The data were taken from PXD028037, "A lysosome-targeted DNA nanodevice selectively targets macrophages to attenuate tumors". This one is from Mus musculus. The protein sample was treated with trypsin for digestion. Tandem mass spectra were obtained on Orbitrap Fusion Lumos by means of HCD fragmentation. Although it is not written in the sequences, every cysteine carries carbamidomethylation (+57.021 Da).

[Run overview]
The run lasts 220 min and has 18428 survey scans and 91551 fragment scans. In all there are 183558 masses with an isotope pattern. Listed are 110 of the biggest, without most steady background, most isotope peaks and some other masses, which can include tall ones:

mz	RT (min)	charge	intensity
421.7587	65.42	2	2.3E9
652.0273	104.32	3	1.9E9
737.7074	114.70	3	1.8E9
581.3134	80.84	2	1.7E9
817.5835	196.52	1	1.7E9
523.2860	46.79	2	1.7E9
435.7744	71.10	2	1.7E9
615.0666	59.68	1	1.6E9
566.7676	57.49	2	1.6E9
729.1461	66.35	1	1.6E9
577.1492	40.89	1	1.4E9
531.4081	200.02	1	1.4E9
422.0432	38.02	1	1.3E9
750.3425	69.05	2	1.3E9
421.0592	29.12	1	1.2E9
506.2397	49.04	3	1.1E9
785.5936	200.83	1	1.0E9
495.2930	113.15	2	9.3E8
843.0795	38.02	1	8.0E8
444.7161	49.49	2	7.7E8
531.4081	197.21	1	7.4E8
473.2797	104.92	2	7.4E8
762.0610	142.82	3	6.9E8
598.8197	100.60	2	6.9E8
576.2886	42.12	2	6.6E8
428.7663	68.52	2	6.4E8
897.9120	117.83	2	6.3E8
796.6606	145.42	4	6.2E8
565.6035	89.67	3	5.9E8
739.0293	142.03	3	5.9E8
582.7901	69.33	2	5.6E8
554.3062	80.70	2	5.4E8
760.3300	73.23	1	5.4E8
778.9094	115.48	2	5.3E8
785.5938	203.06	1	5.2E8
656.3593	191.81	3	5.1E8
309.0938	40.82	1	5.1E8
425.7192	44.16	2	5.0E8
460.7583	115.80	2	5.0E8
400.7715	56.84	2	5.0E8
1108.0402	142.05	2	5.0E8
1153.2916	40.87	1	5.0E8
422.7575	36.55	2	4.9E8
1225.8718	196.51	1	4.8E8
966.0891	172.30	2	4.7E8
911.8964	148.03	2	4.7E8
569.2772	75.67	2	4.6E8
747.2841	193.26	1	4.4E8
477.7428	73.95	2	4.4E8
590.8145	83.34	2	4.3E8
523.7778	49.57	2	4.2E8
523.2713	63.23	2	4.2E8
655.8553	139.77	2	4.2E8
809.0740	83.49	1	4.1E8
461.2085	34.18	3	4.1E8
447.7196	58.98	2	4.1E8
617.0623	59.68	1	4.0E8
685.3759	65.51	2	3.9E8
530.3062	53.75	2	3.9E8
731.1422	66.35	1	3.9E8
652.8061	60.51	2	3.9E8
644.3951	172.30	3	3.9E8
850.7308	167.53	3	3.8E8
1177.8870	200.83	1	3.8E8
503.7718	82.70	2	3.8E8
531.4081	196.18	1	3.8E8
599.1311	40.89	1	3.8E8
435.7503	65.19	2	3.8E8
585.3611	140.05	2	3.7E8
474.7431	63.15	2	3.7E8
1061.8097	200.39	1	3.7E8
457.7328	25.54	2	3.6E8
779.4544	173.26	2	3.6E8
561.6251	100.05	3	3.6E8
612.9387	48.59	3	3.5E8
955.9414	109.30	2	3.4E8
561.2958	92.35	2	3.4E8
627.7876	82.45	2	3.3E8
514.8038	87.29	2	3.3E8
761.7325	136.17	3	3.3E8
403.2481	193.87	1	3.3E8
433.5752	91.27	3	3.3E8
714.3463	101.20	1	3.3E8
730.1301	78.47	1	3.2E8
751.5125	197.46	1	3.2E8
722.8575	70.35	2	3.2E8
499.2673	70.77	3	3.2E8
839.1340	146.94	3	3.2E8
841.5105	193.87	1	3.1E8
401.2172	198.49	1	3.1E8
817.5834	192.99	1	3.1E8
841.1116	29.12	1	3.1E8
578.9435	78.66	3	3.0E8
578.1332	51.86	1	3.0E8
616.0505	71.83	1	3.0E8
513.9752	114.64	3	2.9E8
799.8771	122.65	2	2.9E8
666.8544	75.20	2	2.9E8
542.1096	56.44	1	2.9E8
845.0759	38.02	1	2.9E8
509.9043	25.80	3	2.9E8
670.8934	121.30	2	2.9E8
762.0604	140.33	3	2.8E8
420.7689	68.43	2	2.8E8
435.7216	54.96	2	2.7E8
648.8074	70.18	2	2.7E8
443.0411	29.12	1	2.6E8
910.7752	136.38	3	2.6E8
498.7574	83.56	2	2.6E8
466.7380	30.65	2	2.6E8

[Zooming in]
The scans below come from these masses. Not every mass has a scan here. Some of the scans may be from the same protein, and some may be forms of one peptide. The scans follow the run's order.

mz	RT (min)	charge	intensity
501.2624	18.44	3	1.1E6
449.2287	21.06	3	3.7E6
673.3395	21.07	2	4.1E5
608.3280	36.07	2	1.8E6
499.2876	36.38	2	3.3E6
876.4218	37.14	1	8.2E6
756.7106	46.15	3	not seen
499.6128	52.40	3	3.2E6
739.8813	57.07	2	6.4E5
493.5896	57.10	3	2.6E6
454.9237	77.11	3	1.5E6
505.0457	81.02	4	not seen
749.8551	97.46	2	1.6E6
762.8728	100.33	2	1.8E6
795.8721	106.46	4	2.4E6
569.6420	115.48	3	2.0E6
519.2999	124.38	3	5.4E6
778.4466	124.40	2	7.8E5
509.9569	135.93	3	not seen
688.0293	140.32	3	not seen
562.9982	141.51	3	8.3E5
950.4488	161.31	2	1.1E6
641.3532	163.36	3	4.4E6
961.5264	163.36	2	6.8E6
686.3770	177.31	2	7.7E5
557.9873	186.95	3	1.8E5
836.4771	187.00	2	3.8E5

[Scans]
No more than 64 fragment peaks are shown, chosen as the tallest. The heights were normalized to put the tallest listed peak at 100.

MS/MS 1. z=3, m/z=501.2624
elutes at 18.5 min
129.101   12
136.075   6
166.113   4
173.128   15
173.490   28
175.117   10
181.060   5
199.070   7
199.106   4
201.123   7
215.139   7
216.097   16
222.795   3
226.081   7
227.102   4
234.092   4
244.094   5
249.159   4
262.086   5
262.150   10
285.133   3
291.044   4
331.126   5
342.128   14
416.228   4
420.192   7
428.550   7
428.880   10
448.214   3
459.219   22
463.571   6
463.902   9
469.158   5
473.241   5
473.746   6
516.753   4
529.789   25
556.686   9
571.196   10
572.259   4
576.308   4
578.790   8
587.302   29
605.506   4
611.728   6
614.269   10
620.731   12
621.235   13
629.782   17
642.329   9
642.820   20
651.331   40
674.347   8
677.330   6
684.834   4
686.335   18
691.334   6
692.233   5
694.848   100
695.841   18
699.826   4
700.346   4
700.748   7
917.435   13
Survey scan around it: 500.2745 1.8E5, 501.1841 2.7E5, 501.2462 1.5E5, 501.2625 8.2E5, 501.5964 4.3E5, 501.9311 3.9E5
Possible sequences:
1) LSQDINKNEERR: 99%
From: Lymphocyte cytosolic protein 2 (Lcp2, Q60787)
Fragment annotation:
129.101   12 <?>
136.075   6 <?>
166.113   4 <y2²⁺>
173.128   15 <a2>
173.490   28 <?>
175.117   10 <y1>
181.060   5 <?>
199.070   7 <?>
199.106   4 <?>
201.123   7 <b2>
215.139   7 <?>
216.097   16 <internal-SQ>
222.795   3 <?>
226.081   7 <?>
227.102   4 <?>
234.092   4 <?>
244.094   5 <internal-QD>
249.159   4 <?>
262.086   5 <?>
262.150   10 <?>
285.133   3 <?>
291.044   4 <?>
331.126   5 <internal-SQD>
342.128   14 <?>
416.228   4 <y6²⁺>
420.192   7 <?>
428.550   7 <?>
428.880   10 <?>
448.214   3 <?>
459.219   22 <?>
463.571   6 <y11³⁺>
463.902   9 <y11³⁺ 13C>
469.158   5 <?>
473.241   5 <y7²⁺>
473.746   6 <?>
516.753   4 <?>
529.789   25 <y8²⁺>
556.686   9 <?>
571.196   10 <?>
572.259   4 <?>
576.308   4 <?>
578.790   8 <y9-NH3²⁺>
587.302   29 <y9²⁺>
605.506   4 <?>
611.728   6 <?>
614.269   10 <?>
620.731   12 <?>
621.235   13 <?>
629.782   17 <?>
642.329   9 <y10-H2O²⁺>
642.820   20 <y10-NH3²⁺>
651.331   40 <y10²⁺>
674.347   8 <?>
677.330   6 <?>
684.834   4 <?>
686.335   18 <?>
691.334   6 <?>
692.233   5 <?>
694.848   100 <y11²⁺>
695.841   18 <?>
699.826   4 <?>
700.346   4 <?>
700.748   7 <?>
917.435   13 <?>

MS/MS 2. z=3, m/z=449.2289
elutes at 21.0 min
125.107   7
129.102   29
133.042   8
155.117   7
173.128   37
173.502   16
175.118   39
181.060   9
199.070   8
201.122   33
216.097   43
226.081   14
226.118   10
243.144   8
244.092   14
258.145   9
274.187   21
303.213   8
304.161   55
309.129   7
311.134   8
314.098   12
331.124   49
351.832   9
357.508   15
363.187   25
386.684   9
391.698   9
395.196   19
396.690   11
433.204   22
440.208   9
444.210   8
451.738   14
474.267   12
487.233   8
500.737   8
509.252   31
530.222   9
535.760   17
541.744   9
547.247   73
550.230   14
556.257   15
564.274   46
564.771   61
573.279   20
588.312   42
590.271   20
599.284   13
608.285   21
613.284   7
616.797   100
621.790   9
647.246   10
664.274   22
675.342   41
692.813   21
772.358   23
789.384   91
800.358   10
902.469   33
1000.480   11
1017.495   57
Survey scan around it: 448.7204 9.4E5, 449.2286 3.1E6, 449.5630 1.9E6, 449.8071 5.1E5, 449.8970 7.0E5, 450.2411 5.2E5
Against scan 1, this peptide measures about 156.10 Da lighter. Shared peaks include scan 1's b2 and y1. Moved by the same mass, divided by the ion's charge: that scan's y7²⁺ to 395.196 (y6²⁺ here), y8²⁺ to 451.738 (y7²⁺ here), y9²⁺ to 509.252 (y8²⁺ here), y10²⁺ to 573.279 (y9²⁺ here), y11²⁺ to 616.797 (y10²⁺ here).
Possible sequences:
1) LSQDINKNEER: 99%
From: Lymphocyte cytosolic protein 2 (Lcp2, Q60787)
Fragment annotation:
125.107   7 <?>
129.102   29 <?>
133.042   8 <?>
155.117   7 <?>
173.128   37 <a2>
173.502   16 <?>
175.118   39 <y1>
181.060   9 <?>
199.070   8 <?>
201.122   33 <b2>
216.097   43 <internal-SQ>
226.081   14 <?>
226.118   10 <?>
243.144   8 <internal-NK>
244.092   14 <internal-QD>
258.145   9 <?>
274.187   21 <?>
303.213   8 <?>
304.161   55 <y2>
309.129   7 <?>
311.134   8 <?>
314.098   12 <?>
331.124   49 <internal-SQD>
351.832   9 <?>
357.508   15 <?>
363.187   25 <?>
386.684   9 <y6-NH3²⁺>
391.698   9 <?>
395.196   19 <y6²⁺>
396.690   11 <?>
433.204   22 <y3>
440.208   9 <?>
444.210   8 <b4>
451.738   14 <y7²⁺>
474.267   12 <?>
487.233   8 <?>
500.737   8 <y8-NH3²⁺>
509.252   31 <y8²⁺>
530.222   9 <y4-NH3>
535.760   17 <?>
541.744   9 <?>
547.247   73 <y4>
550.230   14 <?>
556.257   15 <?>
564.274   46 <y9-H2O²⁺>
564.771   61 <y9-NH3²⁺>
573.279   20 <y9²⁺>
588.312   42 <?>
590.271   20 <?>
599.284   13 <?>
608.285   21 <y10-NH3²⁺>
613.284   7 <?>
616.797   100 <y10²⁺>
621.790   9 <?>
647.246   10 <?>
664.274   22 <?>
675.342   41 <y5>
692.813   21 <?>
772.358   23 <y6-NH3>
789.384   91 <y6>
800.358   10 <?>
902.469   33 <y7>
1000.480   11 <?>
1017.495   57 <y8>

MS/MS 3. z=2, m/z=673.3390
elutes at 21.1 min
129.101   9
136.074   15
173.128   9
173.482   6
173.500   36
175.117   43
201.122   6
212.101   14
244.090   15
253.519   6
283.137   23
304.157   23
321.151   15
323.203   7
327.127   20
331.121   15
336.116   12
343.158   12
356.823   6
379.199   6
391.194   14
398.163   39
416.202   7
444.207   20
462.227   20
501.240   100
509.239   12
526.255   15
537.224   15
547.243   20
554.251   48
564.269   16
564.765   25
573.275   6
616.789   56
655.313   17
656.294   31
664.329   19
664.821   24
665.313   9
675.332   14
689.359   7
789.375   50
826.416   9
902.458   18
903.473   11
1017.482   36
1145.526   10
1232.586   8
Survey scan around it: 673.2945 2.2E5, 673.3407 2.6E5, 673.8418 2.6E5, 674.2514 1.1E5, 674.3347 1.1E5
The same neutral mass as scan 2, in a different charge state and at about the same time. The peaks in common include that scan's y4, y5, y6, y7, y8, y8²⁺, y9²⁺ and y10²⁺.
Possible sequences:
1) LSQDINKNEER: 99%
From: Lymphocyte cytosolic protein 2 (Lcp2, Q60787)
Fragment annotation:
129.101   9 <?>
136.074   15 <?>
173.128   9 <a2>
173.482   6 <?>
173.500   36 <?>
175.117   43 <y1>
201.122   6 <b2>
212.101   14 <?>
244.090   15 <internal-QD>
253.519   6 <?>
283.137   23 <?>
304.157   23 <y2>
321.151   15 <?>
323.203   7 <?>
327.127   20 <?>
331.121   15 <internal-SQD>
336.116   12 <?>
343.158   12 <internal-DIN>
356.823   6 <?>
379.199   6 <?>
391.194   14 <?>
398.163   39 <?>
416.202   7 <?>
444.207   20 <b4>
462.227   20 <?>
501.240   100 <?>
509.239   12 <y8²⁺>
526.255   15 <?>
537.224   15 <?>
547.243   20 <y4>
554.251   48 <?>
564.269   16 <y9-H2O²⁺>
564.765   25 <y9-NH3²⁺>
573.275   6 <y9²⁺>
616.789   56 <y10²⁺>
655.313   17 <?>
656.294   31 <?>
664.329   19 <precursor-H2O²⁺>
664.821   24 <precursor-NH3²⁺>
665.313   9 <?>
675.332   14 <y5>
689.359   7 <?>
789.375   50 <y6>
826.416   9 <?>
902.458   18 <y7>
903.473   11 <?>
1017.482   36 <y8>
1145.526   10 <y9>
1232.586   8 <y10>

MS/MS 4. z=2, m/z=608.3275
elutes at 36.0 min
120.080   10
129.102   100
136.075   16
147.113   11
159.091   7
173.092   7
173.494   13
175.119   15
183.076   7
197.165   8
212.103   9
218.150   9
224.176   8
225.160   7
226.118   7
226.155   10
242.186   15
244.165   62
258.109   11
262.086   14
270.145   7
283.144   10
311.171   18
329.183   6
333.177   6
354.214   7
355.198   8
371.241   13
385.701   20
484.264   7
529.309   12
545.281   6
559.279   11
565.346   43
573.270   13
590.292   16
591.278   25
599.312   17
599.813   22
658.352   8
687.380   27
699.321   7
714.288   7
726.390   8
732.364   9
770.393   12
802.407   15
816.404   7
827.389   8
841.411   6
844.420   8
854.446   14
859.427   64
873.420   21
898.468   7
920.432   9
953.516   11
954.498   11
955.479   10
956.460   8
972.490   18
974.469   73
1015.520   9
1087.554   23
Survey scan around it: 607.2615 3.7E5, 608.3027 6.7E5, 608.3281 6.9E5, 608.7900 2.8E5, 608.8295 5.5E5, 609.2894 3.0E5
Possible sequences:
1) KLTGGSNWQPK: 99%
From: Phosphatidylinositol-binding clathrin assembly protein (Picalm, Q7M6Y3)
Fragment annotation:
120.080   10 <?>
129.102   100 <y1-H2O>
136.075   16 <?>
147.113   11 <y1>
159.091   7 <W immonium>
173.092   7 <?>
173.494   13 <?>
175.119   15 <?>
183.076   7 <?>
197.165   8 <?>
212.103   9 <?>
218.150   9 <?>
224.176   8 <b2-H2O>
225.160   7 <b2-NH3>
226.118   7 <?>
226.155   10 <y2-H2O>
242.186   15 <b2>
244.165   62 <y2>
258.109   11 <?>
262.086   14 <?>
270.145   7 <?>
283.144   10 <?>
311.171   18 <?>
329.183   6 <internal-LTGG>
333.177   6 <?>
354.214   7 <y3-H2O>
355.198   8 <y3-NH3>
371.241   13 <?>
385.701   20 <?>
484.264   7 <?>
529.309   12 <?>
545.281   6 <?>
559.279   11 <?>
565.346   43 <?>
573.270   13 <?>
590.292   16 <?>
591.278   25 <?>
599.312   17 <?>
599.813   22 <precursor-NH3²⁺>
658.352   8 <b7>
687.380   27 <?>
699.321   7 <?>
714.288   7 <?>
726.390   8 <?>
732.364   9 <?>
770.393   12 <?>
802.407   15 <?>
816.404   7 <y7>
827.389   8 <?>
841.411   6 <?>
844.420   8 <?>
854.446   14 <?>
859.427   64 <?>
873.420   21 <y8>
898.468   7 <?>
920.432   9 <?>
953.516   11 <?>
954.498   11 <?>
955.479   10 <?>
956.460   8 <y9-H2O>
972.490   18 <b9>
974.469   73 <y9>
1015.520   9 <?>
1087.554   23 <y10>

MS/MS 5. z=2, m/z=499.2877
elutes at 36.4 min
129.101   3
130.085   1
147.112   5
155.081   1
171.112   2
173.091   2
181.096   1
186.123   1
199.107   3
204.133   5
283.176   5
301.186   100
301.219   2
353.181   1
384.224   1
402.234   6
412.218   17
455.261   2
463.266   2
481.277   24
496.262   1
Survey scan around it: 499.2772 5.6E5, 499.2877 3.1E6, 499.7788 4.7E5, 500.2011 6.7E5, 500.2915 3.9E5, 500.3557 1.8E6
Possible sequences:
1) EQPLKTPGK: 80%
2) anything else: 20%
From: Parathyroid hormone-related protein (Pthlh, P22858), if the peptide is right
Fragment annotation:
129.101   3 <y1-H2O>
130.085   1 <y1-NH3>
147.112   5 <y1>
155.081   1 <internal-PG>
171.112   2 <internal-TP-CO>
173.091   2 <?>
181.096   1 <internal-TP-H2O>
186.123   1 <y2-H2O>
199.107   3 <internal-TP>
204.133   5 <y2>
283.176   5 <y3-H2O>
301.186   100 <y3>
301.219   2 <?>
353.181   1 <?>
384.224   1 <y4-H2O>
402.234   6 <y4>
412.218   17 <?>
455.261   2 <?>
463.266   2 <?>
481.277   24 <?>
496.262   1 <?>

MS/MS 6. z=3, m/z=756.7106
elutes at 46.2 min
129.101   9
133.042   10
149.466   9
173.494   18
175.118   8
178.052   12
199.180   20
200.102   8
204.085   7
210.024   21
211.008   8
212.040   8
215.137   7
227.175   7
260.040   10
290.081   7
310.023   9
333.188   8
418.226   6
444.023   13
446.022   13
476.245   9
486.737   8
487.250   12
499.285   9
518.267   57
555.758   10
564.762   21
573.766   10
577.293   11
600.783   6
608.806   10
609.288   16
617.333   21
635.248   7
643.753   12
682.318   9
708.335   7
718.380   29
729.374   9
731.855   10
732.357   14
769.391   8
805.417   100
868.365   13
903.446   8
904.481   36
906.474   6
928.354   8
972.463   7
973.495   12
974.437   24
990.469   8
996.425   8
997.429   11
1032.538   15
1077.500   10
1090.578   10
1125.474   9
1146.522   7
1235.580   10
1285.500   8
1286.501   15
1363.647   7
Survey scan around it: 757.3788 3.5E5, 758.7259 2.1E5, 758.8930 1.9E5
Possible sequences: no confident match
A peptide near this m/z would explain some peaks: KGALETESSSSSAQVSTVGQASR/3 at m/z 756.37, with 175.118: y1, 333.188: y3, 499.285: b5, 518.267: y5, 617.333: y6, 718.380: y7, 729.374: b7, 805.417: y8, 903.446: b9, 904.481: y9, 990.469: b10, 1032.538: y10, 1077.500: b11, 1235.580: b13

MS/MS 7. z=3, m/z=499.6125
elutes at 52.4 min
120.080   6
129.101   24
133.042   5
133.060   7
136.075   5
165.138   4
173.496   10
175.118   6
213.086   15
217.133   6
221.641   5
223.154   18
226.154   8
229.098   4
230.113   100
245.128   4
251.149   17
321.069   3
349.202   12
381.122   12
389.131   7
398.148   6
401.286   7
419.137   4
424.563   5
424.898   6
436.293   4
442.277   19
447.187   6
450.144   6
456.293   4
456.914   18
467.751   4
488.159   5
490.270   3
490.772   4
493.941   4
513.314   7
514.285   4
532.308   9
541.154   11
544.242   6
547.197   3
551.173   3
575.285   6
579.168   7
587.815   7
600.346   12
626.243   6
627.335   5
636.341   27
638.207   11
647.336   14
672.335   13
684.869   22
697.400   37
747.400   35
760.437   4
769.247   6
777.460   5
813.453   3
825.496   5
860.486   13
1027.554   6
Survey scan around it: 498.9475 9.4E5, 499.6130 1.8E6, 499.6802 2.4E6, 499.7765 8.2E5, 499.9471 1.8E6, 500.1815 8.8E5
Possible sequences:
1) KPPFSDKPSAPLGR: 99%
From: Lymphocyte cytosolic protein 2 (Lcp2, Q60787)
Fragment annotation:
120.080   6 <F immonium>
129.101   24 <?>
133.042   5 <?>
133.060   7 <?>
136.075   5 <?>
165.138   4 <?>
173.496   10 <?>
175.118   6 <y1>
213.086   15 <?>
217.133   6 <?>
221.641   5 <y4²⁺>
223.154   18 <?>
226.154   8 <b2>
229.098   4 <?>
230.113   100 <?>
245.128   4 <?>
251.149   17 <?>
321.069   3 <?>
349.202   12 <y7²⁺>
381.122   12 <?>
389.131   7 <?>
398.148   6 <?>
401.286   7 <?>
419.137   4 <?>
424.563   5 <y12³⁺>
424.898   6 <y12³⁺ 13C>
436.293   4 <?>
442.277   19 <y4>
447.187   6 <internal-PFSD>
450.144   6 <?>
456.293   4 <?>
456.914   18 <y13³⁺>
467.751   4 <?>
488.159   5 <?>
490.270   3 <?>
490.772   4 <?>
493.941   4 <precursor-NH3³⁺>
513.314   7 <y5>
514.285   4 <y10²⁺>
532.308   9 <?>
541.154   11 <?>
544.242   6 <internal-PPFSD>
547.197   3 <?>
551.173   3 <?>
575.285   6 <internal-PFSDK>
579.168   7 <?>
587.815   7 <y11²⁺>
600.346   12 <y6>
626.243   6 <?>
627.335   5 <y12-H2O²⁺>
636.341   27 <y12²⁺>
638.207   11 <?>
647.336   14 <?>
672.335   13 <b6>
684.869   22 <y13²⁺>
697.400   37 <y7>
747.400   35 <?>
760.437   4 <?>
769.247   6 <?>
777.460   5 <?>
813.453   3 <?>
825.496   5 <y8>
860.486   13 <?>
1027.554   6 <y10>
Likely co-fragmented peptide: KPPLLNNADSVQAK/3 at m/z 498.95, with 436.293: b4, 532.308: y5, 647.336: y6, 777.460: b7

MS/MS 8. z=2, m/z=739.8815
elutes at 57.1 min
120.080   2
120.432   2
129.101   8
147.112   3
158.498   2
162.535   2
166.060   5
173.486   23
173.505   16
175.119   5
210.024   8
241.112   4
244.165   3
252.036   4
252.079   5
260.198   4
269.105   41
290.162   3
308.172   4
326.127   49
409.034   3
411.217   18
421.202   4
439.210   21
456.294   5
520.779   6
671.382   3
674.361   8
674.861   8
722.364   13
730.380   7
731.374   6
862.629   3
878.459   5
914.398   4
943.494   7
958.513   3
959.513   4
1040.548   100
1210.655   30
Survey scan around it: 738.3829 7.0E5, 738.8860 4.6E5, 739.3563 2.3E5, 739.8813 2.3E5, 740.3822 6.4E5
Possible sequences:
1) MHGLPGSQSQPALR: 99%
From: Ubiquitin-like modifier-activating enzyme 7 (Uba7, Q9DBK7)
Fragment annotation:
120.080   2 <?>
120.432   2 <?>
129.101   8 <?>
147.112   3 <?>
158.498   2 <?>
162.535   2 <?>
166.060   5 <?>
173.486   23 <?>
173.505   16 <?>
175.119   5 <y1>
210.024   8 <?>
241.112   4 <a2>
244.165   3 <?>
252.036   4 <?>
252.079   5 <?>
260.198   4 <?>
269.105   41 <b2>
290.162   3 <?>
308.172   4 <internal-HGL>
326.127   49 <b3>
409.034   3 <?>
411.217   18 <a4>
421.202   4 <b4-H2O>
439.210   21 <b4>
456.294   5 <y4>
520.779   6 <y10²⁺>
671.382   3 <y6>
674.361   8 <y13²⁺>
674.861   8 <y13²⁺ 13C>
722.364   13 <?>
730.380   7 <?>
731.374   6 <precursor-NH3²⁺>
862.629   3 <?>
878.459   5 <?>
914.398   4 <?>
943.494   7 <y9>
958.513   3 <?>
959.513   4 <?>
1040.548   100 <y10>
1210.655   30 <y12>

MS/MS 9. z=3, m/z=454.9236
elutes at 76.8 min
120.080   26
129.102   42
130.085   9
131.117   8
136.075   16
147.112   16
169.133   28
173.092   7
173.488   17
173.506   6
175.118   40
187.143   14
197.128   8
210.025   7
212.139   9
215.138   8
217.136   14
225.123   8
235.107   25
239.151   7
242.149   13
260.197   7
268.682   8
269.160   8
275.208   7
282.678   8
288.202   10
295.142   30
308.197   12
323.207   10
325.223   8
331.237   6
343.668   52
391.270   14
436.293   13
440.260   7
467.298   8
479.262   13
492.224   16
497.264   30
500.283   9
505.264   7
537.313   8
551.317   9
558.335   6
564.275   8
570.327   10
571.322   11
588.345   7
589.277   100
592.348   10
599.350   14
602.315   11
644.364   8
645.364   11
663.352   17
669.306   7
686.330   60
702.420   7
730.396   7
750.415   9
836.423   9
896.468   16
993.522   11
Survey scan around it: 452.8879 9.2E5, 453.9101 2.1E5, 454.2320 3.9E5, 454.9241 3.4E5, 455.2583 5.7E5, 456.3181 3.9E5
Possible sequences:
1) IQKPPLPPAMDR: 99%
From: Lymphocyte cytosolic protein 2 (Lcp2, Q60787)
Fragment annotation:
120.080   26 <?>
129.102   42 <?>
130.085   9 <?>
131.117   8 <?>
136.075   16 <?>
147.112   16 <?>
169.133   28 <?>
173.092   7 <?>
173.488   17 <?>
173.506   6 <?>
175.118   40 <y1>
187.143   14 <?>
197.128   8 <?>
210.025   7 <?>
212.139   9 <?>
215.138   8 <?>
217.136   14 <?>
225.123   8 <b2-NH3>
235.107   25 <?>
239.151   7 <?>
242.149   13 <b2>
260.197   7 <?>
268.682   8 <?>
269.160   8 <?>
275.208   7 <?>
282.678   8 <b5²⁺>
288.202   10 <?>
295.142   30 <y5²⁺>
308.197   12 <internal-PPL>
323.207   10 <internal-KPP>
325.223   8 <?>
331.237   6 <?>
343.668   52 <y6²⁺>
391.270   14 <?>
436.293   13 <internal-KPPL>
440.260   7 <?>
467.298   8 <b4>
479.262   13 <?>
492.224   16 <y4>
497.264   30 <y9²⁺>
500.283   9 <?>
505.264   7 <?>
537.313   8 <b10²⁺>
551.317   9 <?>
558.335   6 <?>
564.275   8 <?>
570.327   10 <?>
571.322   11 <?>
588.345   7 <?>
589.277   100 <y5>
592.348   10 <?>
599.350   14 <?>
602.315   11 <?>
644.364   8 <?>
645.364   11 <?>
663.352   17 <?>
669.306   7 <y6-NH3>
686.330   60 <y6>
702.420   7 <?>
730.396   7 <?>
750.415   9 <?>
836.423   9 <?>
896.468   16 <y8>
993.522   11 <y9>

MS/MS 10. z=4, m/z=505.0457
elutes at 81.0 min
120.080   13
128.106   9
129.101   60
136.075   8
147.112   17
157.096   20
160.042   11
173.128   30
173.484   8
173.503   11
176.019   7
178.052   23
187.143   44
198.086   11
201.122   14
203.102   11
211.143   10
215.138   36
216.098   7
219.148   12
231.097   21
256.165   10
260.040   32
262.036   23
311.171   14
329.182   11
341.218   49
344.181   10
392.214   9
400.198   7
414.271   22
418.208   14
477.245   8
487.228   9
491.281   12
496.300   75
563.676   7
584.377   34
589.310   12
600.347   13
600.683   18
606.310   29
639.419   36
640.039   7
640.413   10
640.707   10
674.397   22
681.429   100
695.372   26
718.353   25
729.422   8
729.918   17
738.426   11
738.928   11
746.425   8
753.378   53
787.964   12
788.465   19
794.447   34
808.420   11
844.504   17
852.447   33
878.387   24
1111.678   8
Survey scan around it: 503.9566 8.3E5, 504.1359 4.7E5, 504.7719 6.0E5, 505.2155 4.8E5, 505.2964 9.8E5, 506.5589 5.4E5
Possible sequences:
1) VTELVQHVTGWKPKPGLK: 99%
From: Ubiquitin-like modifier-activating enzyme 7 (Uba7, Q9DBK7)
Fragment annotation:
120.080   13 <?>
128.106   9 <?>
129.101   60 <y1-H2O>
136.075   8 <?>
147.112   17 <y1>
157.096   20 <?>
160.042   11 <?>
173.128   30 <a2>
173.484   8 <?>
173.503   11 <?>
176.019   7 <?>
178.052   23 <?>
187.143   44 <?>
198.086   11 <?>
201.122   14 <b2>
203.102   11 <?>
211.143   10 <?>
215.138   36 <?>
216.098   7 <?>
219.148   12 <?>
231.097   21 <?>
256.165   10 <?>
260.040   32 <?>
262.036   23 <?>
311.171   14 <?>
329.182   11 <?>
341.218   49 <?>
344.181   10 <?>
392.214   9 <?>
400.198   7 <?>
414.271   22 <y4>
418.208   14 <?>
477.245   8 <?>
487.228   9 <?>
491.281   12 <?>
496.300   75 <?>
563.676   7 <?>
584.377   34 <?>
589.310   12 <?>
600.347   13 <?>
600.683   18 <?>
606.310   29 <?>
639.419   36 <y6>
640.039   7 <y17³⁺>
640.413   10 <?>
640.707   10 <?>
674.397   22 <y12²⁺>
681.429   100 <?>
695.372   26 <?>
718.353   25 <?>
729.422   8 <y13-H2O²⁺>
729.918   17 <y13-NH3²⁺>
738.426   11 <y13²⁺>
738.928   11 <y13²⁺ 13C>
746.425   8 <?>
753.378   53 <?>
787.964   12 <y14²⁺>
788.465   19 <y14²⁺ 13C>
794.447   34 <?>
808.420   11 <?>
844.504   17 <y15²⁺>
852.447   33 <?>
878.387   24 <?>
1111.678   8 <y10>
Likely co-fragmented peptide: GVVFDVTSGK/2 at m/z 504.77, with 157.096: b2, 256.165: b3, 392.214: y4, 491.281: y5, 606.310: y6, 753.378: y7, 852.447: y8

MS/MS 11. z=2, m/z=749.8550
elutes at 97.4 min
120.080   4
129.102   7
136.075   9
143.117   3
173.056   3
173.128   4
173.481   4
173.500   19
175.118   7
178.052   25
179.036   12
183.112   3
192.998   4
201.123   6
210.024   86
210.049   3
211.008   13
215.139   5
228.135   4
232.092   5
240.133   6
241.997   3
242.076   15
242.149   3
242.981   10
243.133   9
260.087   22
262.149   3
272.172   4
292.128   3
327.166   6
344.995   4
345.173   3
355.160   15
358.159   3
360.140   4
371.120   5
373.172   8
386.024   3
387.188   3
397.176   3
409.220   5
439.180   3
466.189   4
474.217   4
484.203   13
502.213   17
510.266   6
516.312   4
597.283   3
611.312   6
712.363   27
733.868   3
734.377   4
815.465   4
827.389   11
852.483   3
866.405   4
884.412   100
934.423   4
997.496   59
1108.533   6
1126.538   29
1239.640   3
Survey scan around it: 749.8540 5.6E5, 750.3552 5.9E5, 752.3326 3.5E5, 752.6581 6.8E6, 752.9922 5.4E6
Possible sequences:
1) DGSLEIGDTTTFSR: 99%
From: Ubiquitin-like modifier-activating enzyme 7 (Uba7, Q9DBK7)
Fragment annotation:
120.080   4 <F immonium>
129.102   7 <?>
136.075   9 <?>
143.117   3 <?>
173.056   3 <b2>
173.128   4 <internal-SL-CO>
173.481   4 <?>
173.500   19 <?>
175.118   7 <y1>
178.052   25 <?>
179.036   12 <?>
183.112   3 <internal-SL-H2O>
192.998   4 <?>
201.123   6 <internal-SL>
210.024   86 <?>
210.049   3 <?>
211.008   13 <?>
215.139   5 <internal-LE-CO>
228.135   4 <?>
232.092   5 <a3>
240.133   6 <?>
241.997   3 <?>
242.076   15 <b3-H2O>
242.149   3 <?>
242.981   10 <?>
243.133   9 <internal-LE>
260.087   22 <b3>
262.149   3 <y2>
272.172   4 <?>
292.128   3 <?>
327.166   6 <?>
344.995   4 <?>
345.173   3 <?>
355.160   15 <b4-H2O>
358.159   3 <?>
360.140   4 <?>
371.120   5 <?>
373.172   8 <b4>
386.024   3 <?>
387.188   3 <internal-GSLE>
397.176   3 <?>
409.220   5 <y3>
439.180   3 <?>
466.189   4 <?>
474.217   4 <a5>
484.203   13 <b5-H2O>
502.213   17 <b5>
510.266   6 <y4>
516.312   4 <?>
597.283   3 <b6-H2O>
611.312   6 <y5>
712.363   27 <y6>
733.868   3 <?>
734.377   4 <?>
815.465   4 <?>
827.389   11 <y7>
852.483   3 <?>
866.405   4 <y8-H2O>
884.412   100 <y8>
934.423   4 <?>
997.496   59 <y9>
1108.533   6 <y10-H2O>
1126.538   29 <y10>
1239.640   3 <?>

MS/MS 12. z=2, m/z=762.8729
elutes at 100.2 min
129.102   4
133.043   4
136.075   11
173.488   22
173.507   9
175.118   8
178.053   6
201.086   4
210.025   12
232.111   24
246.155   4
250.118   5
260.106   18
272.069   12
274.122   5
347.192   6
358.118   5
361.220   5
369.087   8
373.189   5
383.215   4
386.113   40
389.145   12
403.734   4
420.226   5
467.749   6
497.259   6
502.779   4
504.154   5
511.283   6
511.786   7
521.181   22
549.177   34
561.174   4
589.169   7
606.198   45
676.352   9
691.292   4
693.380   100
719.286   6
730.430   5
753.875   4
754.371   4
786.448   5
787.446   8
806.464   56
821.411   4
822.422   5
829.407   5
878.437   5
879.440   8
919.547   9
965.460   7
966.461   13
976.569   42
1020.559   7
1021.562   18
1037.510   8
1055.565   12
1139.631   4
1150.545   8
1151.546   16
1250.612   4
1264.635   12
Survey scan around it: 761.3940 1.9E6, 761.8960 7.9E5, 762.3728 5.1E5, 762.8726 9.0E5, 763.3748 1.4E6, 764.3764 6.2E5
Possible sequences:
1) CQ[Ammonia-loss]NYGILPVNHAR: 40%
2) CQN[Ammonia-loss]YGILPVNHAR: 35%
3) anything else: 25%
Same sequence; the site is what is uncertain.
From: Ubiquitin-like modifier-activating enzyme 7 (Uba7, Q9DBK7), if the peptide is right
Fragment annotation under the best match:
129.102   4 <?>
133.043   4 <a1>
136.075   11 <Y immonium>
173.488   22 <?>
173.507   9 <?>
175.118   8 <y1>
178.053   6 <?>
201.086   4 <?>
210.025   12 <?>
232.111   24 <?>
246.155   4 <y2>
250.118   5 <?>
260.106   18 <?>
272.069   12 <b2>
274.122   5 <?>
347.192   6 <y6²⁺>
358.118   5 <a3>
361.220   5 <?>
369.087   8 <b3-NH3>
373.189   5 <?>
383.215   4 <y3>
386.113   40 <b3>
389.145   12 <internal-Q[Ammonia-loss]NY>
403.734   4 <y7²⁺>
420.226   5 <?>
467.749   6 <?>
497.259   6 <y4>
502.779   4 <?>
504.154   5 <?>
511.283   6 <?>
511.786   7 <?>
521.181   22 <a4>
549.177   34 <b4>
561.174   4 <?>
589.169   7 <b5-NH3>
606.198   45 <b5>
676.352   9 <y6-NH3>
691.292   4 <?>
693.380   100 <y6>
719.286   6 <b6>
730.430   5 <?>
753.875   4 <precursor-H2O²⁺>
754.371   4 <precursor-H2O²⁺ 13C>
786.448   5 <?>
787.446   8 <?>
806.464   56 <y7>
821.411   4 <?>
822.422   5 <?>
829.407   5 <?>
878.437   5 <?>
879.440   8 <?>
919.547   9 <y8>
965.460   7 <?>
966.461   13 <?>
976.569   42 <y9>
1020.559   7 <?>
1021.562   18 <?>
1037.510   8 <?>
1055.565   12 <?>
1139.631   4 <y10>
1150.545   8 <?>
1151.546   16 <?>
1250.612   4 <?>
1264.635   12 <?>

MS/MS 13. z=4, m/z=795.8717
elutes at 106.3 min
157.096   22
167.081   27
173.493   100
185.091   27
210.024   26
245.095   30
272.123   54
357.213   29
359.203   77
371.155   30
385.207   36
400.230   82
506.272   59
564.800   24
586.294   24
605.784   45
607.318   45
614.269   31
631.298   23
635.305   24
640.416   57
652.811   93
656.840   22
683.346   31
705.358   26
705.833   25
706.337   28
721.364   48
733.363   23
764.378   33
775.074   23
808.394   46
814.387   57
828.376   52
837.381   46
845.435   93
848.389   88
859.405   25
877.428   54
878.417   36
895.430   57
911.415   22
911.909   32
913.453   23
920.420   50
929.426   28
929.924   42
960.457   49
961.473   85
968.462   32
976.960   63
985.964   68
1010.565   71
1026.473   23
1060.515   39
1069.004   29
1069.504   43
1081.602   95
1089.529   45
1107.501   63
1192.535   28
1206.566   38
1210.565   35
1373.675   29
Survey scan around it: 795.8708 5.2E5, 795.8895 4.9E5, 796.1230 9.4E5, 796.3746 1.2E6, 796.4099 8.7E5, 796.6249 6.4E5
Possible sequences:
1) ENDEDDVHQRPLPQPSLPSMSSNTFPSR: 90%
From: Lymphocyte cytosolic protein 2 (Lcp2, Q60787)
Fragment annotation:
157.096   22 <?>
167.081   27 <?>
173.493   100 <?>
185.091   27 <?>
210.024   26 <?>
245.095   30 <?>
272.123   54 <?>
357.213   29 <?>
359.203   77 <y3>
371.155   30 <?>
385.207   36 <internal-SLPS>
400.230   82 <?>
506.272   59 <y4>
564.800   24 <?>
586.294   24 <?>
605.784   45 <y11²⁺>
607.318   45 <y5>
614.269   31 <?>
631.298   23 <?>
635.305   24 <?>
640.416   57 <?>
652.811   93 <?>
656.840   22 <?>
683.346   31 <?>
705.358   26 <?>
705.833   25 <y13²⁺>
706.337   28 <y13²⁺ 13C>
721.364   48 <y6>
733.363   23 <?>
764.378   33 <?>
775.074   23 <?>
808.394   46 <y7>
814.387   57 <?>
828.376   52 <b14-H2O²⁺>
837.381   46 <b14²⁺>
845.435   93 <?>
848.389   88 <?>
859.405   25 <?>
877.428   54 <y8-H2O>
878.417   36 <y8-NH3>
895.430   57 <y8>
911.415   22 <?>
911.909   32 <?>
913.453   23 <?>
920.420   50 <b16-H2O²⁺>
929.426   28 <b16²⁺>
929.924   42 <b16²⁺ 13C>
960.457   49 <?>
961.473   85 <?>
968.462   32 <?>
976.960   63 <b17-H2O²⁺>
985.964   68 <b17²⁺>
1010.565   71 <?>
1026.473   23 <y9>
1060.515   39 <?>
1069.004   29 <b19-H2O²⁺>
1069.504   43 <b19-NH3²⁺>
1081.602   95 <?>
1089.529   45 <?>
1107.501   63 <?>
1192.535   28 <y11-H2O>
1206.566   38 <?>
1210.565   35 <y11>
1373.675   29 <?>

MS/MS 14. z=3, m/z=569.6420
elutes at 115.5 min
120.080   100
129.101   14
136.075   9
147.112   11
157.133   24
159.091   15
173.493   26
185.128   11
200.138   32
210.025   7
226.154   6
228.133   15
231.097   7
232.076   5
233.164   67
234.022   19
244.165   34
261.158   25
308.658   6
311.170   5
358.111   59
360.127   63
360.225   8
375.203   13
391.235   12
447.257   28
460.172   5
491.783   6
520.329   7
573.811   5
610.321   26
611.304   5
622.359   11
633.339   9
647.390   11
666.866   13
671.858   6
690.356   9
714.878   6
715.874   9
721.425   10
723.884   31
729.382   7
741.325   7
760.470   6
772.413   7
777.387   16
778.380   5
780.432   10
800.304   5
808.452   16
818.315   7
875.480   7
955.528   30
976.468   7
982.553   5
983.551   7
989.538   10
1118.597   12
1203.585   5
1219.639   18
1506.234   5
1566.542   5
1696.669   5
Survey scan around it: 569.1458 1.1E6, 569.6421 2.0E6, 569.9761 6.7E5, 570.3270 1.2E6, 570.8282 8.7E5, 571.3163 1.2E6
Possible sequences:
1) FLNLTENDIQKFPK: 99%
From: Lymphocyte cytosolic protein 2 (Lcp2, Q60787)
Fragment annotation:
120.080   100 <F immonium>
129.101   14 <y1-H2O>
136.075   9 <?>
147.112   11 <y1>
157.133   24 <?>
159.091   15 <?>
173.493   26 <?>
185.128   11 <?>
200.138   32 <internal-LN-CO>
210.025   7 <?>
226.154   6 <y2-H2O>
228.133   15 <internal-LN>
231.097   7 <internal-TE>
232.076   5 <?>
233.164   67 <a2>
234.022   19 <?>
244.165   34 <y2>
261.158   25 <b2>
308.658   6 <?>
311.170   5 <?>
358.111   59 <?>
360.127   63 <?>
360.225   8 <?>
375.203   13 <b3>
391.235   12 <y3>
447.257   28 <?>
460.172   5 <internal-TEND>
491.783   6 <?>
520.329   7 <?>
573.811   5 <?>
610.321   26 <y10²⁺>
611.304   5 <?>
622.359   11 <?>
633.339   9 <?>
647.390   11 <y5>
666.866   13 <y11²⁺>
671.858   6 <?>
690.356   9 <?>
714.878   6 <y12-H2O²⁺>
715.874   9 <?>
721.425   10 <?>
723.884   31 <y12²⁺>
729.382   7 <?>
741.325   7 <?>
760.470   6 <y6>
772.413   7 <?>
777.387   16 <?>
778.380   5 <?>
780.432   10 <y13²⁺>
800.304   5 <?>
808.452   16 <?>
818.315   7 <?>
875.480   7 <?>
955.528   30 <?>
976.468   7 <?>
982.553   5 <?>
983.551   7 <?>
989.538   10 <y8>
1118.597   12 <y9>
1203.585   5 <?>
1219.639   18 <y10>
1506.234   5 <?>
1566.542   5 <?>
1696.669   5 <?>

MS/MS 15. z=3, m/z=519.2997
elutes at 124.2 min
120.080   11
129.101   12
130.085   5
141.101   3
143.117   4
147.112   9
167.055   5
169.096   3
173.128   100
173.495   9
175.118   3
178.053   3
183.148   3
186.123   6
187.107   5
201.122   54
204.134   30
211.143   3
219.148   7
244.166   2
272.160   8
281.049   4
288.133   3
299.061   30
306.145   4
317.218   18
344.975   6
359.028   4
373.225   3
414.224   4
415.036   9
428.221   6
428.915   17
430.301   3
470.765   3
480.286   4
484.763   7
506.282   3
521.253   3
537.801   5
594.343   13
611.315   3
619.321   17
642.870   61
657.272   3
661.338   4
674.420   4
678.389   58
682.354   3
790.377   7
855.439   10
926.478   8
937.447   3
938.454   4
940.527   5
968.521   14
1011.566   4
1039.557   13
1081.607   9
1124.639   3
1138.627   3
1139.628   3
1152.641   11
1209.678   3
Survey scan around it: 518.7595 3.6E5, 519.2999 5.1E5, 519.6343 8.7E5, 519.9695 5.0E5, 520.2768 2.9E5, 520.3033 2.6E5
Possible sequences:
1) SLAPLDREPFILGK: 99%
From: Lymphocyte cytosolic protein 2 (Lcp2, Q60787)
Fragment annotation:
120.080   11 <F immonium>
129.101   12 <y1-H2O>
130.085   5 <y1-NH3>
141.101   3 <internal-AP-CO>
143.117   4 <?>
147.112   9 <y1>
167.055   5 <?>
169.096   3 <internal-AP>
173.128   100 <a2>
173.495   9 <?>
175.118   3 <?>
178.053   3 <?>
183.148   3 <internal-PL-CO>
186.123   6 <y2-H2O>
187.107   5 <y2-NH3>
201.122   54 <b2>
204.134   30 <y2>
211.143   3 <internal-PL>
219.148   7 <?>
244.166   2 <a3>
272.160   8 <b3>
281.049   4 <?>
288.133   3 <?>
299.061   30 <?>
306.145   4 <?>
317.218   18 <y3>
344.975   6 <?>
359.028   4 <?>
373.225   3 <?>
414.224   4 <?>
415.036   9 <?>
428.221   6 <?>
428.915   17 <y11³⁺>
430.301   3 <y4>
470.765   3 <?>
480.286   4 <y8²⁺>
484.763   7 <?>
506.282   3 <?>
521.253   3 <?>
537.801   5 <y9²⁺>
594.343   13 <y10²⁺>
611.315   3 <internal-PLDRE>
619.321   17 <?>
642.870   61 <y11²⁺>
657.272   3 <?>
661.338   4 <?>
674.420   4 <y6>
678.389   58 <y12²⁺>
682.354   3 <?>
790.377   7 <?>
855.439   10 <?>
926.478   8 <?>
937.447   3 <?>
938.454   4 <?>
940.527   5 <?>
968.521   14 <?>
1011.566   4 <?>
1039.557   13 <?>
1081.607   9 <?>
1124.639   3 <?>
1138.627   3 <?>
1139.628   3 <?>
1152.641   11 <?>
1209.678   3 <?>

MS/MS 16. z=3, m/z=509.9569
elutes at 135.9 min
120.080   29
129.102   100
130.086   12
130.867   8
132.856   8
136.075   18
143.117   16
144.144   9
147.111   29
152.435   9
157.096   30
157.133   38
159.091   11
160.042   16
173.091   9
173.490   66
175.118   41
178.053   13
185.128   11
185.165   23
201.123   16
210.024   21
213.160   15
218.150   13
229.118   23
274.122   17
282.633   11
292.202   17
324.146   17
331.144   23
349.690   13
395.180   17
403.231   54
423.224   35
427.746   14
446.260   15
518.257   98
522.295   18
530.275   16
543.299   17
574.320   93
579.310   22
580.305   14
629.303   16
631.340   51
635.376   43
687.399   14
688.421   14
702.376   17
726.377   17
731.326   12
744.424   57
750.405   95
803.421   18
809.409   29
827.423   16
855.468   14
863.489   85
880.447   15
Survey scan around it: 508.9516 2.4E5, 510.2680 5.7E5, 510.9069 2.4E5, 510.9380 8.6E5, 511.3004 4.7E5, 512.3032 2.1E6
Possible sequences:
1) VLLCGLQGLGAEVAK: 99%
From: Ubiquitin-like modifier-activating enzyme 7 (Uba7, Q9DBK7)
Fragment annotation:
120.080   29 <?>
129.102   100 <y1-H2O>
130.086   12 <y1-NH3>
130.867   8 <?>
132.856   8 <?>
136.075   18 <?>
143.117   16 <?>
144.144   9 <?>
147.111   29 <y1>
152.435   9 <?>
157.096   30 <?>
157.133   38 <?>
159.091   11 <?>
160.042   16 <?>
173.091   9 <?>
173.490   66 <?>
175.118   41 <?>
178.053   13 <?>
185.128   11 <?>
185.165   23 <a2>
201.123   16 <y2-NH3>
210.024   21 <?>
213.160   15 <b2>
218.150   13 <y2>
229.118   23 <?>
274.122   17 <?>
282.633   11 <?>
292.202   17 <?>
324.146   17 <?>
331.144   23 <internal-LCG>
349.690   13 <?>
395.180   17 <?>
403.231   54 <?>
423.224   35 <?>
427.746   14 <?>
446.260   15 <y4>
518.257   98 <?>
522.295   18 <?>
530.275   16 <?>
543.299   17 <b5>
574.320   93 <y6>
579.310   22 <?>
580.305   14 <?>
629.303   16 <?>
631.340   51 <?>
635.376   43 <?>
687.399   14 <y7>
688.421   14 <?>
702.376   17 <?>
726.377   17 <?>
731.326   12 <?>
744.424   57 <y8>
750.405   95 <?>
803.421   18 <?>
809.409   29 <?>
827.423   16 <?>
855.468   14 <?>
863.489   85 <?>
880.447   15 <?>

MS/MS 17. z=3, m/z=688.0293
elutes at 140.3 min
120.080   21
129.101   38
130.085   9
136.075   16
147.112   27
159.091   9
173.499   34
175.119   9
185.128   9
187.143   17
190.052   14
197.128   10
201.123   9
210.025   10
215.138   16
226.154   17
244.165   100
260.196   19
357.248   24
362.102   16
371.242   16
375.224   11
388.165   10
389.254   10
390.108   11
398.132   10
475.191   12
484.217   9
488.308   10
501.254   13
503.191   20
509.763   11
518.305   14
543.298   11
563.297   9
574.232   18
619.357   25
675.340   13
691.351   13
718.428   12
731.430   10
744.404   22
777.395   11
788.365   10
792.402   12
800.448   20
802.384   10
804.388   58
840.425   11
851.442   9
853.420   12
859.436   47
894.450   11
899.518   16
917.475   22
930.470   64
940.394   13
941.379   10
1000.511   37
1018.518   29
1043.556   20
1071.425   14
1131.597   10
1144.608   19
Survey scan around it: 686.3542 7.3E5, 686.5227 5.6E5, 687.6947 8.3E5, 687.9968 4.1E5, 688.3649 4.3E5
Possible sequences: unidentified
A peptide near this m/z would explain some peaks: KFLDGNELTLADCNLLPK/3 at m/z 687.70, with 147.112: y1, 244.165: y2, 357.248: y3, 389.254: b3, 744.404: y6, 804.388: b7, 859.436: y7, 917.475: b8, 930.470: y8, 1018.518: b9, 1043.556: y9, 1131.597: b10, 1144.608: y10

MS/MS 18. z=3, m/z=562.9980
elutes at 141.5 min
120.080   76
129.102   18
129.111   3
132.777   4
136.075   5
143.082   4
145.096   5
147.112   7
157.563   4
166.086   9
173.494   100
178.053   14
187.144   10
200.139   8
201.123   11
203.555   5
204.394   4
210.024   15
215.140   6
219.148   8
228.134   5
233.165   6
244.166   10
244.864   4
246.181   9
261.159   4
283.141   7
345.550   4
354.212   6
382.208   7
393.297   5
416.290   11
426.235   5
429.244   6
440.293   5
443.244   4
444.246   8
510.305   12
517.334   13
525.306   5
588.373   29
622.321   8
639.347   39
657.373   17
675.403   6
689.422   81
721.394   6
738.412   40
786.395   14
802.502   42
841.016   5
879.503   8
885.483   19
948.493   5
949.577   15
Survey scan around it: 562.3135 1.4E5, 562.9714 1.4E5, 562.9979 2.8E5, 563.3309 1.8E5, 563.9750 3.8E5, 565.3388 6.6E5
Possible sequences:
1) DIKPANVFITATGIVK: 99%
From: Serine/threonine-protein kinase Nek6 (Nek6, Q9ES70)
Fragment annotation:
120.080   76 <F immonium>
129.102   18 <y1-H2O>
129.111   3 <?>
132.777   4 <?>
136.075   5 <?>
143.082   4 <?>
145.096   5 <?>
147.112   7 <y1>
157.563   4 <?>
166.086   9 <?>
173.494   100 <?>
178.053   14 <?>
187.144   10 <internal-IT-CO>
200.139   8 <?>
201.123   11 <a2>
203.555   5 <?>
204.394   4 <?>
210.024   15 <?>
215.140   6 <internal-IT>
219.148   8 <?>
228.134   5 <?>
233.165   6 <internal-FI-CO>
244.166   10 <?>
244.864   4 <?>
246.181   9 <y2>
261.159   4 <internal-FI>
283.141   7 <internal-PAN>
345.550   4 <?>
354.212   6 <?>
382.208   7 <internal-PANV>
393.297   5 <?>
416.290   11 <y4>
426.235   5 <?>
429.244   6 <?>
440.293   5 <?>
443.244   4 <b8²⁺>
444.246   8 <?>
510.305   12 <?>
517.334   13 <y5>
525.306   5 <b5>
588.373   29 <y6>
622.321   8 <b6-NH3>
639.347   39 <b6>
657.373   17 <y13-NH3²⁺>
675.403   6 <?>
689.422   81 <y7>
721.394   6 <b14²⁺>
738.412   40 <b7>
786.395   14 <?>
802.502   42 <y8>
841.016   5 <?>
879.503   8 <?>
885.483   19 <b8>
948.493   5 <?>
949.577   15 <y9>

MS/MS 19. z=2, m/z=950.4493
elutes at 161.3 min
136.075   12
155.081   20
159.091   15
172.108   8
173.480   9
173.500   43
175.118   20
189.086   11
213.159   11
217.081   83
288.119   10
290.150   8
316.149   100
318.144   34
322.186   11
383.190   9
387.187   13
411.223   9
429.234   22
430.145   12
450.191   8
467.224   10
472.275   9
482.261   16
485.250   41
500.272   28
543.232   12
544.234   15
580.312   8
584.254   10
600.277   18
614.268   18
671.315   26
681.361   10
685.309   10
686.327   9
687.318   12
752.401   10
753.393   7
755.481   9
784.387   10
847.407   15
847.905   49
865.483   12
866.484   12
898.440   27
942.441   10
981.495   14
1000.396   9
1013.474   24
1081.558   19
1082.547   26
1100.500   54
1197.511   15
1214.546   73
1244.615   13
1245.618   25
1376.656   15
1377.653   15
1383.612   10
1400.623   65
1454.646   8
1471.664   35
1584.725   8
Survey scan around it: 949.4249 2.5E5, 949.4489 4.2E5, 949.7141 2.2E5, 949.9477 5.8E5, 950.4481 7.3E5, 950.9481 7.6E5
Possible sequences:
1) SEVLAWNSDNLADYFR: 99%
From: Lymphocyte cytosolic protein 2 (Lcp2, Q60787)
Fragment annotation:
136.075   12 <Y immonium>
155.081   20 <?>
159.091   15 <W immonium>
172.108   8 <?>
173.480   9 <?>
173.500   43 <?>
175.118   20 <y1>
189.086   11 <a2>
213.159   11 <internal-VL>
217.081   83 <b2>
288.119   10 <?>
290.150   8 <?>
316.149   100 <b3>
318.144   34 <?>
322.186   11 <y2>
383.190   9 <?>
387.187   13 <?>
411.223   9 <b4-H2O>
429.234   22 <b4>
430.145   12 <?>
450.191   8 <?>
467.224   10 <?>
472.275   9 <a5>
482.261   16 <b5-H2O>
485.250   41 <y3>
500.272   28 <b5>
543.232   12 <?>
544.234   15 <?>
580.312   8 <?>
584.254   10 <?>
600.277   18 <y4>
614.268   18 <?>
671.315   26 <y5>
681.361   10 <?>
685.309   10 <?>
686.327   9 <?>
687.318   12 <?>
752.401   10 <?>
753.393   7 <?>
755.481   9 <?>
784.387   10 <y6>
847.407   15 <?>
847.905   49 <?>
865.483   12 <?>
866.484   12 <?>
898.440   27 <y7>
942.441   10 <?>
981.495   14 <?>
1000.396   9 <?>
1013.474   24 <y8>
1081.558   19 <?>
1082.547   26 <?>
1100.500   54 <y9>
1197.511   15 <y10-NH3>
1214.546   73 <y10>
1244.615   13 <?>
1245.618   25 <?>
1376.656   15 <?>
1377.653   15 <?>
1383.612   10 <y11-NH3>
1400.623   65 <y11>
1454.646   8 <y12-NH3>
1471.664   35 <y12>
1584.725   8 <y13>

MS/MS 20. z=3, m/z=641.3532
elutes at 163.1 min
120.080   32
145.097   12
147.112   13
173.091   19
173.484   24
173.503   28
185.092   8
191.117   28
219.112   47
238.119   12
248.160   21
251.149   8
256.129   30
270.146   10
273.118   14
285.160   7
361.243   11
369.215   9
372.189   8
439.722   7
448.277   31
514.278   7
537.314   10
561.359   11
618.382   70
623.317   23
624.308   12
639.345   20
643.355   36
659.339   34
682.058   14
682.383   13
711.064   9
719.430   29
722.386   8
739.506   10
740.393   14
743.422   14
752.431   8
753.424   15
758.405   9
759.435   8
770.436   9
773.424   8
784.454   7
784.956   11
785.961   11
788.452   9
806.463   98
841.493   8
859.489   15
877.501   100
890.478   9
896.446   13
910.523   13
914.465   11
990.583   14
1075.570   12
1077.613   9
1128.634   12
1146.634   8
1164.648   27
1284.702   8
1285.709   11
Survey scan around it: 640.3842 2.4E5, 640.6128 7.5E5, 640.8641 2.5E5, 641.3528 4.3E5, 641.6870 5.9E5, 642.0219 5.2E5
Possible sequences:
1) ATTLSNAVSSLASTGLSLTK: 99%
From: Phosphatidylinositol-binding clathrin assembly protein (Picalm, Q7M6Y3)
Fragment annotation:
120.080   32 <?>
145.097   12 <a2>
147.112   13 <y1>
173.091   19 <b2>
173.484   24 <?>
173.503   28 <?>
185.092   8 <?>
191.117   28 <?>
219.112   47 <?>
238.119   12 <?>
248.160   21 <y2>
251.149   8 <?>
256.129   30 <b3-H2O>
270.146   10 <?>
273.118   14 <internal-SNA>
285.160   7 <?>
361.243   11 <y3>
369.215   9 <b4-H2O>
372.189   8 <internal-SNAV>
439.722   7 <?>
448.277   31 <y4>
514.278   7 <?>
537.314   10 <?>
561.359   11 <y5>
618.382   70 <y6>
623.317   23 <?>
624.308   12 <?>
639.345   20 <?>
643.355   36 <?>
659.339   34 <b7>
682.058   14 <?>
682.383   13 <?>
711.064   9 <?>
719.430   29 <y7>
722.386   8 <?>
739.506   10 <?>
740.393   14 <b8-H2O>
743.422   14 <?>
752.431   8 <?>
753.424   15 <?>
758.405   9 <b8>
759.435   8 <?>
770.436   9 <?>
773.424   8 <?>
784.454   7 <?>
784.956   11 <?>
785.961   11 <?>
788.452   9 <y8-H2O>
806.463   98 <y8>
841.493   8 <?>
859.489   15 <y9-H2O>
877.501   100 <y9>
890.478   9 <?>
896.446   13 <?>
910.523   13 <?>
914.465   11 <b10-H2O>
990.583   14 <y10>
1075.570   12 <?>
1077.613   9 <y11>
1128.634   12 <?>
1146.634   8 <y12-H2O>
1164.648   27 <y12>
1284.702   8 <?>
1285.709   11 <?>

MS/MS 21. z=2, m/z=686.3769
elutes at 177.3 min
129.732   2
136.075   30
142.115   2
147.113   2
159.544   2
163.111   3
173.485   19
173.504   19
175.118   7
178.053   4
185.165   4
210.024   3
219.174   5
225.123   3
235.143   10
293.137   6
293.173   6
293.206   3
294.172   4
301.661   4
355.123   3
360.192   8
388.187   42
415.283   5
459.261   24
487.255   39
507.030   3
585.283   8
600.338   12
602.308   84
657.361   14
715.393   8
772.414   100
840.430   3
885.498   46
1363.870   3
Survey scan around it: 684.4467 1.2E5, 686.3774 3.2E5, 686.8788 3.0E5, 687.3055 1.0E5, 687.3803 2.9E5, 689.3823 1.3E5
Possible sequences:
1) [Gln->pyro-Glu]-QLYVLGLPAMQR: 99%
From: Ubiquitin-like modifier-activating enzyme 7 (Uba7, Q9DBK7)
Fragment annotation:
129.732   2 <?>
136.075   30 <Y immonium>
142.115   2 <?>
147.113   2 <?>
159.544   2 <?>
163.111   3 <?>
173.485   19 <?>
173.504   19 <?>
175.118   7 <y1>
178.053   4 <?>
185.165   4 <?>
210.024   3 <?>
219.174   5 <?>
225.123   3 <b2>
235.143   10 <?>
293.137   6 <?>
293.173   6 <?>
293.206   3 <?>
294.172   4 <?>
301.661   4 <?>
355.123   3 <?>
360.192   8 <a3>
388.187   42 <b3>
415.283   5 <?>
459.261   24 <a4>
487.255   39 <b4>
507.030   3 <?>
585.283   8 <y5-NH3>
600.338   12 <b5>
602.308   84 <y5>
657.361   14 <b6>
715.393   8 <y6>
772.414   100 <y7>
840.430   3 <?>
885.498   46 <y8>
1363.870   3 <?>

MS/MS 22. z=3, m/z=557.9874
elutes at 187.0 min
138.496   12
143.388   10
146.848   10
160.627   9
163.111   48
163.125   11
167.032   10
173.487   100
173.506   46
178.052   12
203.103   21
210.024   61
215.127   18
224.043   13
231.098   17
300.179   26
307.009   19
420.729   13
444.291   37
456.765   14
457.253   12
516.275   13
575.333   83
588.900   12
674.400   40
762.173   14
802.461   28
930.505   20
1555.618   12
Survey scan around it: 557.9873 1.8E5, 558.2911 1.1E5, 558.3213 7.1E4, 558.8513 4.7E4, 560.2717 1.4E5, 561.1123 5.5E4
Possible sequences:
1) TETLALLQQVMGVLR: 99%
From: Ubiquitin-like modifier-activating enzyme 7 (Uba7, Q9DBK7)
Fragment annotation:
138.496   12 <?>
143.388   10 <?>
146.848   10 <?>
160.627   9 <?>
163.111   48 <?>
163.125   11 <?>
167.032   10 <?>
173.487   100 <?>
173.506   46 <?>
178.052   12 <?>
203.103   21 <a2>
210.024   61 <?>
215.127   18 <?>
224.043   13 <?>
231.098   17 <b2>
300.179   26 <?>
307.009   19 <?>
420.729   13 <?>
444.291   37 <y4>
456.765   14 <?>
457.253   12 <y8-NH3²⁺>
516.275   13 <?>
575.333   83 <y5>
588.900   12 <?>
674.400   40 <y6>
762.173   14 <?>
802.461   28 <y7>
930.505   20 <y8>
1555.618   12 <?>

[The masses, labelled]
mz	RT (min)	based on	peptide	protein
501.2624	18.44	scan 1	LSQDINKNEERR	Lcp2
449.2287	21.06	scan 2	LSQDINKNEER	Lcp2
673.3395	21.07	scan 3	LSQDINKNEER	Lcp2
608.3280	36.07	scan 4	KLTGGSNWQPK	Picalm
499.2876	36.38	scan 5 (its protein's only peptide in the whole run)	EQPLKTPGK (uncertain)	Pthlh, if the peptide is right (rests on one peptide)
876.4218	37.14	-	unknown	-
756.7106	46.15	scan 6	unknown	-
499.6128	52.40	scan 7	KPPFSDKPSAPLGR	Lcp2
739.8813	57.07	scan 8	MHGLPGSQSQPALR	Uba7
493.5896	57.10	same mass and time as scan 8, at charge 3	MHGLPGSQSQPALR	Uba7
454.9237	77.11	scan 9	IQKPPLPPAMDR	Lcp2
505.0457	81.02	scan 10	VTELVQHVTGWKPKPGLK	Uba7
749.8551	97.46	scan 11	DGSLEIGDTTTFSR	Uba7
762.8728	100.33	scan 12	CQ[Ammonia-loss]NYGILPVNHAR (only a guess)	Uba7, if the peptide is right
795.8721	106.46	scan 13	ENDEDDVHQRPLPQPSLPSMSSNTFPSR	Lcp2
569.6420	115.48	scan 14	FLNLTENDIQKFPK	Lcp2
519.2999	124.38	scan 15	SLAPLDREPFILGK	Lcp2
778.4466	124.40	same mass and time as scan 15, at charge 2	SLAPLDREPFILGK	Lcp2
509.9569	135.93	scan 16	VLLCGLQGLGAEVAK	Uba7
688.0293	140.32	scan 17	unknown	-
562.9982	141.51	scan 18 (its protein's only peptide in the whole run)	DIKPANVFITATGIVK	Nek6 (rests on one peptide)
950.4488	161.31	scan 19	SEVLAWNSDNLADYFR	Lcp2
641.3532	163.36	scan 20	ATTLSNAVSSLASTGLSLTK	Picalm
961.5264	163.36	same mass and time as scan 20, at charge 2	ATTLSNAVSSLASTGLSLTK	Picalm
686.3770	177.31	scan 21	[Gln->pyro-Glu]-QLYVLGLPAMQR	Uba7
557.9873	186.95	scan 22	TETLALLQQVMGVLR	Uba7
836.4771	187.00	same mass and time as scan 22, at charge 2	TETLALLQQVMGVLR	Uba7

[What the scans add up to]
- Scans 1, 2, 3, 7, 9, 13, 14, 15 and 19: 8 peptides of Lymphocyte cytosolic protein 2 (Lcp2, Q60787). These scans cover residues 10-25, 46-59, 68-79, 246-273, 279-290 and 318-345 of its 533 residues.
- Scans 4 and 20: 2 peptides of Phosphatidylinositol-binding clathrin assembly protein (Picalm, Q7M6Y3). These scans cover residues 299-318 and 571-581 of its 660 residues.
- Scans 8, 10, 11, 16, 21 and 22: 6 peptides of Ubiquitin-like modifier-activating enzyme 7 (Uba7, Q9DBK7). These scans cover residues 9-20, 26-40, 224-237, 633-647, 713-726 and 936-953 of its 977 residues. Scan 12 may belong here too.